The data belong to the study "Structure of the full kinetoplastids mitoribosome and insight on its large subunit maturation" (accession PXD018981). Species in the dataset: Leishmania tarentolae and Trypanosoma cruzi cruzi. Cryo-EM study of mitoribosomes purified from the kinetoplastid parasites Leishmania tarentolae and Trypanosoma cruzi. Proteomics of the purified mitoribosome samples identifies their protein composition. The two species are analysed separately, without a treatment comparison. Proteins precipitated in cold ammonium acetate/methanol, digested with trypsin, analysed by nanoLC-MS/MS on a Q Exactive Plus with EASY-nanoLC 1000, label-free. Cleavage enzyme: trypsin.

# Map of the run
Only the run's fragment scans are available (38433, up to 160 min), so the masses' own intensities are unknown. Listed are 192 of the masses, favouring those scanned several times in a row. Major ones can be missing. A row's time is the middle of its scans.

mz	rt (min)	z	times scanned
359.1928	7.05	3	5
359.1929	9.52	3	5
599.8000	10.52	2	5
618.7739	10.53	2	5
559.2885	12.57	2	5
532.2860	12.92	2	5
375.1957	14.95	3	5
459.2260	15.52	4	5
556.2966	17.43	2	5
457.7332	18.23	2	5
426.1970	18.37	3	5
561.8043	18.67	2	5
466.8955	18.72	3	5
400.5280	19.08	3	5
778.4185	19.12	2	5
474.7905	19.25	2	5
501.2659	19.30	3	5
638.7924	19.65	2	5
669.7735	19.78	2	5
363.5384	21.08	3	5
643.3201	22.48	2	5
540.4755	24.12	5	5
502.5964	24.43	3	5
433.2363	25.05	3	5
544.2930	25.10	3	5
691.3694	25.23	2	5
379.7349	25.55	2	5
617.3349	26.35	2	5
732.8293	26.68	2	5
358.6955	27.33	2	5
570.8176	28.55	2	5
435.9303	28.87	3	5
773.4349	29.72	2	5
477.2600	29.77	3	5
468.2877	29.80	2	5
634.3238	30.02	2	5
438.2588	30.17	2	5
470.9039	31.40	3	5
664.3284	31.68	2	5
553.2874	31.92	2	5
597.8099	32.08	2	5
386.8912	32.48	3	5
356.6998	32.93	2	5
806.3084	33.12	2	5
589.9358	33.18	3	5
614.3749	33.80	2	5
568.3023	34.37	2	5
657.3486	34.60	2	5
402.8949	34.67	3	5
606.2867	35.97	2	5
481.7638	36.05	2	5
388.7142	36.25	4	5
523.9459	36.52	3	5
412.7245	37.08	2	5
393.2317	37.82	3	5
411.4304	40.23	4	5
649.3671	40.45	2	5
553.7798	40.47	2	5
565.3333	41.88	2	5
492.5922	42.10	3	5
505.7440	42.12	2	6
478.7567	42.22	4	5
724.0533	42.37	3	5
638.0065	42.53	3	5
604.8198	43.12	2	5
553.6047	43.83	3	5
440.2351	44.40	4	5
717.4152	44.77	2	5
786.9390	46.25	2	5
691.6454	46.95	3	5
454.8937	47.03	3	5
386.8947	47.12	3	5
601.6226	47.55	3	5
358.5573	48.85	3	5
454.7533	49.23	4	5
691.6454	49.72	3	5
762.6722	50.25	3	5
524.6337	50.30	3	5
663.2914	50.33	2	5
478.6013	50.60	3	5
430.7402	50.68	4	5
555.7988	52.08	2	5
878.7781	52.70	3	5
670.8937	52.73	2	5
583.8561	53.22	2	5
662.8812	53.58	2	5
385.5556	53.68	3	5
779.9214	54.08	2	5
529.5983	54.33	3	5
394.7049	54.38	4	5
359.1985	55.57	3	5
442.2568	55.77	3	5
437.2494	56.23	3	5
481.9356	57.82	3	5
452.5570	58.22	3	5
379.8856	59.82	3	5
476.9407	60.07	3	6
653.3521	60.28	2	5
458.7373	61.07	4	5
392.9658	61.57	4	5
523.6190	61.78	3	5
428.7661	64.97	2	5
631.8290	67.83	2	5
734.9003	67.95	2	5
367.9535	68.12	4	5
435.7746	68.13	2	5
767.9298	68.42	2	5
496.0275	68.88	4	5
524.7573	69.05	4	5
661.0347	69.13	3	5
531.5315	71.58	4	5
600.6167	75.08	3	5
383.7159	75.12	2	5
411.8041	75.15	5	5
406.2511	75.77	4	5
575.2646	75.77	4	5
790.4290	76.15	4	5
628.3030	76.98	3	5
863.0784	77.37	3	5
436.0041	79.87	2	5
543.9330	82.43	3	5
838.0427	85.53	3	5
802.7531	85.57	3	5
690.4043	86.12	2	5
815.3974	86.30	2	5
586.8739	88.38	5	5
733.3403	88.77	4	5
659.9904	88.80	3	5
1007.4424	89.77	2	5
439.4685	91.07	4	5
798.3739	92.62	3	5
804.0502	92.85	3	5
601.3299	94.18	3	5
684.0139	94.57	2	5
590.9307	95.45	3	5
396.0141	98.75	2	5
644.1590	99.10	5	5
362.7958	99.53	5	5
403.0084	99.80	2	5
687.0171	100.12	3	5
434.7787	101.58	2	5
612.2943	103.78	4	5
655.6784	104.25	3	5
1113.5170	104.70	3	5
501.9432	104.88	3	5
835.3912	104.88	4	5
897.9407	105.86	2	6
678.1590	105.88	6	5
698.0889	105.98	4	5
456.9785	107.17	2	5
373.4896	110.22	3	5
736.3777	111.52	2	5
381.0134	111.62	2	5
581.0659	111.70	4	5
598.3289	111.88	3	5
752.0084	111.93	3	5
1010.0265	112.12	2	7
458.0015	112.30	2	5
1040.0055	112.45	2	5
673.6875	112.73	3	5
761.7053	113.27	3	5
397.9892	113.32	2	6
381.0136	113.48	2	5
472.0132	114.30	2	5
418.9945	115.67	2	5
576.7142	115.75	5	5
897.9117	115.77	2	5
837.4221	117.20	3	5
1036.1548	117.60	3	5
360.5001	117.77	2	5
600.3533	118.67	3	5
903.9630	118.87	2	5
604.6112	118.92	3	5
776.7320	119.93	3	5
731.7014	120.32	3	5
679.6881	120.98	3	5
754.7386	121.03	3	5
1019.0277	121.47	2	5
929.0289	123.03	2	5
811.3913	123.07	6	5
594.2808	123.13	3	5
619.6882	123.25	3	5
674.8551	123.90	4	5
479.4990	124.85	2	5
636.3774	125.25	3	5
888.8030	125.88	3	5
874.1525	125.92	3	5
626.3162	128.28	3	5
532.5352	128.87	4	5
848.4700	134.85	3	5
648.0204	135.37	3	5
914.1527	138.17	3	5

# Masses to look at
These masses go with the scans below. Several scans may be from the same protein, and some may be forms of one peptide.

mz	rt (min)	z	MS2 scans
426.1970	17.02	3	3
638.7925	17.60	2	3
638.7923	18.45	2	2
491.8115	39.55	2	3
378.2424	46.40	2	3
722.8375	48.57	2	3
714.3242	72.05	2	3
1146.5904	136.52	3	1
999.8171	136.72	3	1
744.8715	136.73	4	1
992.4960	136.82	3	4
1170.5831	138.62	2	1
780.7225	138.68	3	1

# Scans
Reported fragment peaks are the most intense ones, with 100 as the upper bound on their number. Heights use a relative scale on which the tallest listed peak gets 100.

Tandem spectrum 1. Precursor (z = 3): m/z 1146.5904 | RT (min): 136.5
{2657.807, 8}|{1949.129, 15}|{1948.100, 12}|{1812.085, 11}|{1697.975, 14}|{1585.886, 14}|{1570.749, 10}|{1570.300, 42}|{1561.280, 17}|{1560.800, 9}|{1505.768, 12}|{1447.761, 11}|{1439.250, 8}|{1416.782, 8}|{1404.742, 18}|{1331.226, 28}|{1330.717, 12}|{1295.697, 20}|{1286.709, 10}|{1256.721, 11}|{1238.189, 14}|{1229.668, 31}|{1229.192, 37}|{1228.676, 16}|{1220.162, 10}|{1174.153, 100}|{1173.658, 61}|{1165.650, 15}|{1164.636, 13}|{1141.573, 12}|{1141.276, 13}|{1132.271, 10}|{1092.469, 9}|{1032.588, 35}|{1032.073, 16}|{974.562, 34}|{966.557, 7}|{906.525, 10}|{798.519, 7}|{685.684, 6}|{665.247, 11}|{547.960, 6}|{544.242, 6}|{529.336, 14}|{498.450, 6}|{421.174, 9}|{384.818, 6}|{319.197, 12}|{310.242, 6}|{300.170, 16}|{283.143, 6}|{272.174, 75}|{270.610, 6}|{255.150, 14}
Peak labels:
319.197,y3
529.336,y5
798.519,y7
1256.721,y11
1697.975,y15
1948.100,y17
974.562,y17^2+
1032.073,y18^2+
1173.658,y21^2+
1330.717,y24^2+
1447.761,y26^2+
300.170,b2
544.242,b4
1092.469,b9
1164.636,y21-H2O^2+
1228.676,y22-H2O^2+
1439.250,y26-NH3^2+
1560.800,y28-H2O^2+
1561.280,y28-NH3^2+
272.174,a2
421.174,internal DSFA
1174.153,y21^2+ M+1
1331.226,y24^2+ M+1
Proposed peptides:
1. WIEDSFADQPSVN(deam)HIINTLSEIERLPITAK | 80%
2. WIEDSFADQPSVNHIIN(deam)TLSEIERLPITAK | 10%

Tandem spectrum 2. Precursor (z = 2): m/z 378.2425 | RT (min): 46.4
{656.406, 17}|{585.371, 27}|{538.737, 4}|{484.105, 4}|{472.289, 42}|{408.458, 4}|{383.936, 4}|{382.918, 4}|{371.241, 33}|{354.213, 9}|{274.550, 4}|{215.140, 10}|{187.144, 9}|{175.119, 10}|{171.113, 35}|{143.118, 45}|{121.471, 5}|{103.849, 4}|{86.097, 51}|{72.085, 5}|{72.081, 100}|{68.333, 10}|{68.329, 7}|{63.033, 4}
Peak labels:
175.119,y1
371.241,y3
472.289,y4
585.371,y5
656.406,y6
171.113,b2
354.213,y3-NH3
143.118,a2
187.144,internal IT-CO
215.140,internal IT
72.081,immonium V
86.097,immonium L/I
Proposed peptides:
1. VAITPVR | 95%

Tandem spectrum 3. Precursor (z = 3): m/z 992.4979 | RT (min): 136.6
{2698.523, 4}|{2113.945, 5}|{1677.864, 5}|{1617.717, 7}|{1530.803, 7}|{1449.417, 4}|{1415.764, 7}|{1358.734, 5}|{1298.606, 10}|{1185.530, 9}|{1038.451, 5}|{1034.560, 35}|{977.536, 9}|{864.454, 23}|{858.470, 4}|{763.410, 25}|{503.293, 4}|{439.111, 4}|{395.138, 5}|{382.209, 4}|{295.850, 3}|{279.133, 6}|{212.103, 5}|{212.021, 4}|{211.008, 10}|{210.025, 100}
Peak labels:
503.293,y5
763.410,y7
382.209,y7^2+
864.454,y8
977.536,y9
1034.560,y10
1358.734,y13
1415.764,y14
1530.803,y15
1677.864,y16
395.138,b3
1038.451,b9
1185.530,b10
1298.606,b11
1617.717,b14
212.103,internal PN
Proposed peptides:
1. YC(cam)ALKDASEFIFDGPNLGITPYGGLTR | 90%

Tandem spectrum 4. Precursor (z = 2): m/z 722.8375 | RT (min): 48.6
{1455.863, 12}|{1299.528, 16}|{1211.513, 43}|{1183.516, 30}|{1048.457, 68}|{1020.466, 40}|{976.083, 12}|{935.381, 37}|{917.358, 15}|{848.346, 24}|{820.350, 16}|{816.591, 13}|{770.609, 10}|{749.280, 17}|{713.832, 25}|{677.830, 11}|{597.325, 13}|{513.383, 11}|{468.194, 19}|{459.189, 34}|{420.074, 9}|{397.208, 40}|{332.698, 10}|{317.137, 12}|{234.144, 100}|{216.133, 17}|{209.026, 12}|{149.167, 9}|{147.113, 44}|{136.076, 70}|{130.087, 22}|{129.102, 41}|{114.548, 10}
Peak labels:
147.113,y1
234.144,y2
397.208,y3
597.325,y5
317.137,b2
749.280,b7
848.346,b8
935.381,b9
468.194,b9^2+
1048.457,b10
129.102,y1-H2O
130.087,y1-NH3
216.133,y2-H2O
459.189,b9-H2O^2+
820.350,a8
1020.466,a10
713.832,p-H2O^2+
136.076,immonium Y
Proposed peptides:
1. C(cam)RGTGC(cam)GVSLYSK | 99%

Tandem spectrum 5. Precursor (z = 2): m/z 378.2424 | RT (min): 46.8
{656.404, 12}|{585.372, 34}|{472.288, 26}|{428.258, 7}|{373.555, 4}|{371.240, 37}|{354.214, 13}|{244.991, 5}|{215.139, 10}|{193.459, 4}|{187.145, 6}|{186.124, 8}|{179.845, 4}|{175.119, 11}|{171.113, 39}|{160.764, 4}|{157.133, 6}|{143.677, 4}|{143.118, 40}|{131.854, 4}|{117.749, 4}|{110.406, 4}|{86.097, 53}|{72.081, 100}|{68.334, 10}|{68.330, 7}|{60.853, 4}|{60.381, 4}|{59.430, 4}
Same precursor as scan 2 and at about the same time. Shared peaks include scan 2's b2, y1, y3, y4, y5 and y6.
Peak labels:
175.119,y1
371.240,y3
472.288,y4
585.372,y5
656.404,y6
171.113,b2
354.214,y3-NH3
143.118,a2
187.145,internal IT-CO
215.139,internal IT
72.081,immonium V
86.097,immonium L/I
Proposed peptides:
1. VAITPVR | 90%

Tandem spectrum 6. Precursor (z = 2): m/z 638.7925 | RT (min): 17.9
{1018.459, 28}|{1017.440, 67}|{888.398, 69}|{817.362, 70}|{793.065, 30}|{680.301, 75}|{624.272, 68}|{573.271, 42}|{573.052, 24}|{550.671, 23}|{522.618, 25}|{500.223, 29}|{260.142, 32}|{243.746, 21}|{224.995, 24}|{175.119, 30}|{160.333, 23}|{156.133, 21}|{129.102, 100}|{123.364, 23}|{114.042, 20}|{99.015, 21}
Peak labels:
175.119,y1
680.301,y6
817.362,y7
888.398,y8
1017.440,y9
573.271,y10^2+
260.142,b2
500.223,y9-H2O^2+
Proposed peptides:
1. MKEAHSSAMER | 99%

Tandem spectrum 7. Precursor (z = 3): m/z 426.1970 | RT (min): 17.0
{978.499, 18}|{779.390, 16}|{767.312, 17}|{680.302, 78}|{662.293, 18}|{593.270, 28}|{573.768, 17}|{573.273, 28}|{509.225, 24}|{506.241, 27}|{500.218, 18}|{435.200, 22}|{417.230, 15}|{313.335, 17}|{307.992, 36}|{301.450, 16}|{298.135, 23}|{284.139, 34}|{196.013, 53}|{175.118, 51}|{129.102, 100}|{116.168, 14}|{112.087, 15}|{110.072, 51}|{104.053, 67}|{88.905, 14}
The same neutral mass as scan 6, at another charge. The peaks in common include scan 6's y1, y6 and y10^2+.
Peak labels:
175.118,y1
435.200,y3
506.241,y4
593.270,y5
680.302,y6
509.225,y9^2+
573.273,y10^2+
662.293,y6-H2O
500.218,y9-H2O^2+
104.053,immonium M
110.072,immonium H
112.087,immonium R-NH3
Proposed peptides:
1. MKEAHSSAMER | 99%

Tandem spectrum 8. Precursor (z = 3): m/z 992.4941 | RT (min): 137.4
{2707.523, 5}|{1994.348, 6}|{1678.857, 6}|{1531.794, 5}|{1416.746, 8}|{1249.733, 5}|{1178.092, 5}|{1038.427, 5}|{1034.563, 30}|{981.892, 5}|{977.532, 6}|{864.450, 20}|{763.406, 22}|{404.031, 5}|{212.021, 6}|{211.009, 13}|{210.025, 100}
The same precursor as scan 3. Recurring here: scan 3's y7, y8, y9 and y10.
Peak labels:
763.406,y7
864.450,y8
977.532,y9
1034.563,y10
Proposed peptides:
1. YC(cam)ALKDASEFIFDGPNLGITPYGGLTR | 60%
2. other | 40%

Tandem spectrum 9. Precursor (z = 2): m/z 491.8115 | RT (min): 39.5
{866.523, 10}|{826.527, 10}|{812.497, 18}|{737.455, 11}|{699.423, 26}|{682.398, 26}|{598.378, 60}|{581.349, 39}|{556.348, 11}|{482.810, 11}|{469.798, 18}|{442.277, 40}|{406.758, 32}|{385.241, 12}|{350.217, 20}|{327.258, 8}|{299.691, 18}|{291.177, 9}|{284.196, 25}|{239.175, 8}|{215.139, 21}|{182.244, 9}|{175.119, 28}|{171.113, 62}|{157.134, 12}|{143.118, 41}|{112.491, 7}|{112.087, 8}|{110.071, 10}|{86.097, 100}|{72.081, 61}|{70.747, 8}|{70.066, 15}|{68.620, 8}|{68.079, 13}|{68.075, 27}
Against scan 2, the neutral mass is about 227.14 Da heavier. The peaks in common include that scan's b2 and y1. Moved by the same mass: scan 2's y3 to 598.378 (y5 here), y4 to 699.423 (y6 here).
Peak labels:
175.119,y1
598.378,y5
299.691,y5^2+
699.423,y6
350.217,y6^2+
406.758,y7^2+
442.277,y8^2+
171.113,b2
284.196,b3
385.241,b4
581.349,y5-NH3
291.177,y5-NH3^2+
682.398,y6-NH3
866.523,y8-NH3
143.118,a2
482.810,p-H2O^2+
215.139,internal IT
70.066,immonium P
72.081,immonium V
86.097,immonium L/I
112.087,immonium R-NH3
Proposed peptides:
1. VAITPVRAR | 99%

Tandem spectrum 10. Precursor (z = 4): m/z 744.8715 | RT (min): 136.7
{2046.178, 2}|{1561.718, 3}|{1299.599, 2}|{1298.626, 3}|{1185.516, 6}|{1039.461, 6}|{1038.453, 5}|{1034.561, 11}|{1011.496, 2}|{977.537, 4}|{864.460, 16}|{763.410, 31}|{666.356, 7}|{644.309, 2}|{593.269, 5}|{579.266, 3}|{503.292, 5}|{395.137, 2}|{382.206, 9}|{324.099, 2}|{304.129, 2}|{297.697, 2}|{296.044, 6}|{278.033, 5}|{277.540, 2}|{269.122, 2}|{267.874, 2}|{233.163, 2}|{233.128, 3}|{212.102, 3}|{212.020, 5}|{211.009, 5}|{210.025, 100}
Peak labels:
503.292,y5
666.356,y6
763.410,y7
382.206,y7^2+
864.460,y8
977.537,y9
1034.561,y10
324.099,b2
395.137,b3
1038.453,b9
1185.516,b10
593.269,b10^2+
212.102,internal PN
269.122,internal GPN
1039.461,b9 M+1
Proposed peptides:
1. YC(cam)ALKDASEFIFDGPNLGITPYGGLTR picked at isotope +1 | 90%

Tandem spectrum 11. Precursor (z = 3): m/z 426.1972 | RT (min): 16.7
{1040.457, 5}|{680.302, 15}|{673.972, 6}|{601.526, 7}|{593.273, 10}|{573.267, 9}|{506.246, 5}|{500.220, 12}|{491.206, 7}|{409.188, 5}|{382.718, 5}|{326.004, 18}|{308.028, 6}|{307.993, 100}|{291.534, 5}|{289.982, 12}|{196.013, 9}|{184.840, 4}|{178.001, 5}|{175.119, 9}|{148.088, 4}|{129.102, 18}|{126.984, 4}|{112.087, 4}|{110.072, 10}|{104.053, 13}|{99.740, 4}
Same precursor as scan 7 and at about the same time. The peaks in common include that scan's y1, y4, y5, y6 and y10^2+.
Peak labels:
175.119,y1
506.246,y4
593.273,y5
680.302,y6
409.188,y7^2+
573.267,y10^2+
500.220,y9-H2O^2+
104.053,immonium M
110.072,immonium H
112.087,immonium R-NH3
Proposed peptides:
1. MKEAHSSAMER | 99%

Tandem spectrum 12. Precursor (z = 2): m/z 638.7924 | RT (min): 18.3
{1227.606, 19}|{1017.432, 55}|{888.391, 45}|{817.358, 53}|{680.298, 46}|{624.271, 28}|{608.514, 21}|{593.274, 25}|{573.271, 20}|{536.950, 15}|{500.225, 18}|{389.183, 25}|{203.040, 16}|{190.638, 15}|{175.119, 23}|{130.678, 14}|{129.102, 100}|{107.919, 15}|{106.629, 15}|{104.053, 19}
The same precursor as scan 6 and at about the same time. Shared peaks include scan 6's y1, y6, y7, y8, y9 and y10^2+.
Peak labels:
175.119,y1
593.274,y5
680.298,y6
817.358,y7
888.391,y8
1017.432,y9
573.271,y10^2+
389.183,b3
500.225,y9-H2O^2+
104.053,immonium M
Proposed peptides:
1. MKEAHSSAMER | 99%

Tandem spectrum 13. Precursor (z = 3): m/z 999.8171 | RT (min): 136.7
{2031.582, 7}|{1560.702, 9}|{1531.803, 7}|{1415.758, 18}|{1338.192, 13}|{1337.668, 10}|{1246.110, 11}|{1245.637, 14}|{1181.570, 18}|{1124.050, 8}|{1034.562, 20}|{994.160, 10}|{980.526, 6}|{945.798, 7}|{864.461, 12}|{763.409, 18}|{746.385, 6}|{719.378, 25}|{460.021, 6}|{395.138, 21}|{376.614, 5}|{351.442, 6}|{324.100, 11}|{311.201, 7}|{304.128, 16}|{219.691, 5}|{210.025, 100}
Peak labels:
763.409,y7
864.461,y8
1034.562,y10
1415.758,y14
1124.050,y21^2+
1181.570,y22^2+
1337.668,y25^2+
324.100,b2
395.138,b3
746.385,y7-NH3
Proposed peptides:
1. YC(cam)ALKDASEFIFDGPNLGITPYGGLTR, carrying a sodium ion in place of a proton (+21.982 Da) at an undetermined site | 40%
2. other | 60%

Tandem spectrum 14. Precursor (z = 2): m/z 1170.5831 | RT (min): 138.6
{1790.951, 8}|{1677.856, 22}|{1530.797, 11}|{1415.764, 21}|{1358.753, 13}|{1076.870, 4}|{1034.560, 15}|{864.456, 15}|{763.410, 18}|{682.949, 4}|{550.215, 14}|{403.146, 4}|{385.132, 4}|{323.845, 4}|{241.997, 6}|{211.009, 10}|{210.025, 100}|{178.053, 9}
Relative to scan 3, this peptide measures about 635.32 Da lighter. Shared peaks include that scan's y7, y8, y10, y13, y14, y15 and y16. Shifted by that mass: that scan's b10 to 550.215 (b5 here).
Peak labels:
763.410,y7
864.456,y8
1034.560,y10
1358.753,y13
1415.764,y14
1530.797,y15
1677.856,y16
1790.951,y17
403.146,b4
550.215,b5
385.132,b4-H2O
Proposed peptides:
1. DASEFIFDGPNLGITPYGGLTR | 90%

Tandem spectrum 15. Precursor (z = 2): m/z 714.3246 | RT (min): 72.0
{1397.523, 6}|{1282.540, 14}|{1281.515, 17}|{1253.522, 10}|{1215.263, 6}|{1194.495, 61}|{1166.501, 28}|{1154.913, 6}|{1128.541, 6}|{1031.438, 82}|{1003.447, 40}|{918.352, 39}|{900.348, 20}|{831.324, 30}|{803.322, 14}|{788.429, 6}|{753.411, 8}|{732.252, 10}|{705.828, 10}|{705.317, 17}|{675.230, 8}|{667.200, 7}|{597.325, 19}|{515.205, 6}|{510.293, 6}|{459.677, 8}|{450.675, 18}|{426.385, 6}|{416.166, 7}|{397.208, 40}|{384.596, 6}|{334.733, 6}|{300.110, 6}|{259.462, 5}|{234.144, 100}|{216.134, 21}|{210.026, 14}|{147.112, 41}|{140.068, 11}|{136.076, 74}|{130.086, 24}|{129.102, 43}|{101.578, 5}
Relative to scan 4, the neutral mass is about 17.03 Da lighter. Recurring here: that scan's y1, y2, y3 and y5. Moved by the same mass, divided by the ion's charge: scan 4's b2 to 300.110, b7 to 732.252, b8 to 831.324, b9 to 918.352, b9^2+ to 459.677.
Peak labels:
147.112,y1
234.144,y2
397.208,y3
510.293,y4
597.325,y5
753.411,y7
1128.541,y11
300.110,b2
515.205,b5
675.230,b6
732.252,b7
831.324,b8
416.166,b8^2+
918.352,b9
459.677,b9^2+
1031.438,b10
1194.495,b11
1281.515,b12
129.102,y1-H2O
130.086,y1-NH3
216.134,y2-H2O
900.348,b9-H2O
450.675,b9-H2O^2+
803.322,a8
1003.447,a10
1166.501,a11
705.317,p-H2O^2+
136.076,immonium Y
Proposed peptides:
1. C(pyrocam)RGTGC(cam)GVSLYSK | 75%
2. other | 25%

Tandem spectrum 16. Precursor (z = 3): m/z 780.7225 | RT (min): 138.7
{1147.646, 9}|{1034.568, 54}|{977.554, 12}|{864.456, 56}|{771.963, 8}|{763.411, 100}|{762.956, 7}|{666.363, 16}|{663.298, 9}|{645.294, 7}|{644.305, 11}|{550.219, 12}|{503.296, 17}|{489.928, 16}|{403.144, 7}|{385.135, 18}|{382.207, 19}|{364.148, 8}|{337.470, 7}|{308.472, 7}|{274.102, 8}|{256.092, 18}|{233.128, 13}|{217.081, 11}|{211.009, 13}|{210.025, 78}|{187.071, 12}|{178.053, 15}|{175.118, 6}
Same neutral mass as scan 14, in a different charge state and at about the same time. The peaks in common include scan 14's b4, b5, y7, y8 and y10.
Peak labels:
175.118,y1
503.296,y5
666.363,y6
763.411,y7
382.207,y7^2+
864.456,y8
977.554,y9
1034.568,y10
1147.646,y11
187.071,b2
274.102,b3
403.144,b4
550.219,b5
663.298,b6
256.092,b3-H2O
385.135,b4-H2O
645.294,b6-H2O
217.081,internal SE
364.148,internal SEF
Proposed peptides:
1. DASEFIFDGPNLGITPYGGLTR | 99%

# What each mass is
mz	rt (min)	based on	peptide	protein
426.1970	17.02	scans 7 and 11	MKEAHSSAMER	Enoyl-CoA hydratase/isomerase domain-containing protein (A0A2V2WJM7)
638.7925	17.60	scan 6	MKEAHSSAMER	Enoyl-CoA hydratase/isomerase domain-containing protein (A0A2V2WJM7)
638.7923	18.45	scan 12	MKEAHSSAMER	Enoyl-CoA hydratase/isomerase domain-containing protein (A0A2V2WJM7)
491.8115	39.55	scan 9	VAITPVRAR	Enoyl-CoA hydratase/isomerase domain-containing protein (A0A2V2WJM7)
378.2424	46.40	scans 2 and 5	VAITPVR	Enoyl-CoA hydratase/isomerase domain-containing protein (A0A2V2WJM7)
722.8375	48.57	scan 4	C(cam)RGTGC(cam)GVSLYSK	Enoyl-CoA hydratase/isomerase domain-containing protein (A0A2V2WJM7)
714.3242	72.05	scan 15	C(pyrocam)RGTGC(cam)GVSLYSK (uncertain)	Enoyl-CoA hydratase/isomerase domain-containing protein (A0A2V2WJM7), if the peptide is right
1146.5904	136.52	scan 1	WIEDSFADQPSVN(deam)HIINTLSEIERLPITAK (site uncertain)	Enoyl-CoA hydratase/isomerase domain-containing protein (A0A2V2WJM7)
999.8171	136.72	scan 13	YC(cam)ALKDASEFIFDGPNLGITPYGGLTR, carrying a sodium ion in place of a proton (+21.982 Da) at an undetermined site (only a guess)	Enoyl-CoA hydratase/isomerase domain-containing protein (A0A2V2WJM7), if the peptide is right
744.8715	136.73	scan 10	YC(cam)ALKDASEFIFDGPNLGITPYGGLTR picked at isotope +1	Enoyl-CoA hydratase/isomerase domain-containing protein (A0A2V2WJM7)
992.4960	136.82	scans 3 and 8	YC(cam)ALKDASEFIFDGPNLGITPYGGLTR	Enoyl-CoA hydratase/isomerase domain-containing protein (A0A2V2WJM7)
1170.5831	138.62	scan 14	DASEFIFDGPNLGITPYGGLTR	Enoyl-CoA hydratase/isomerase domain-containing protein (A0A2V2WJM7)
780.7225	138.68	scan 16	DASEFIFDGPNLGITPYGGLTR	Enoyl-CoA hydratase/isomerase domain-containing protein (A0A2V2WJM7)

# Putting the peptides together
- Scans 1, 2, 3, 4, 5, 6, 7, 9, 10, 11, 12, 14 and 16: 7 peptides of Enoyl-CoA hydratase/isomerase domain-containing protein (C3747_85g224, A0A2V2WJM7, Trypanosoma cruzi). These scans cover residues 391-430 and 508-557 of its 1181 residues. Scans 8, 13 and 15 may belong here too.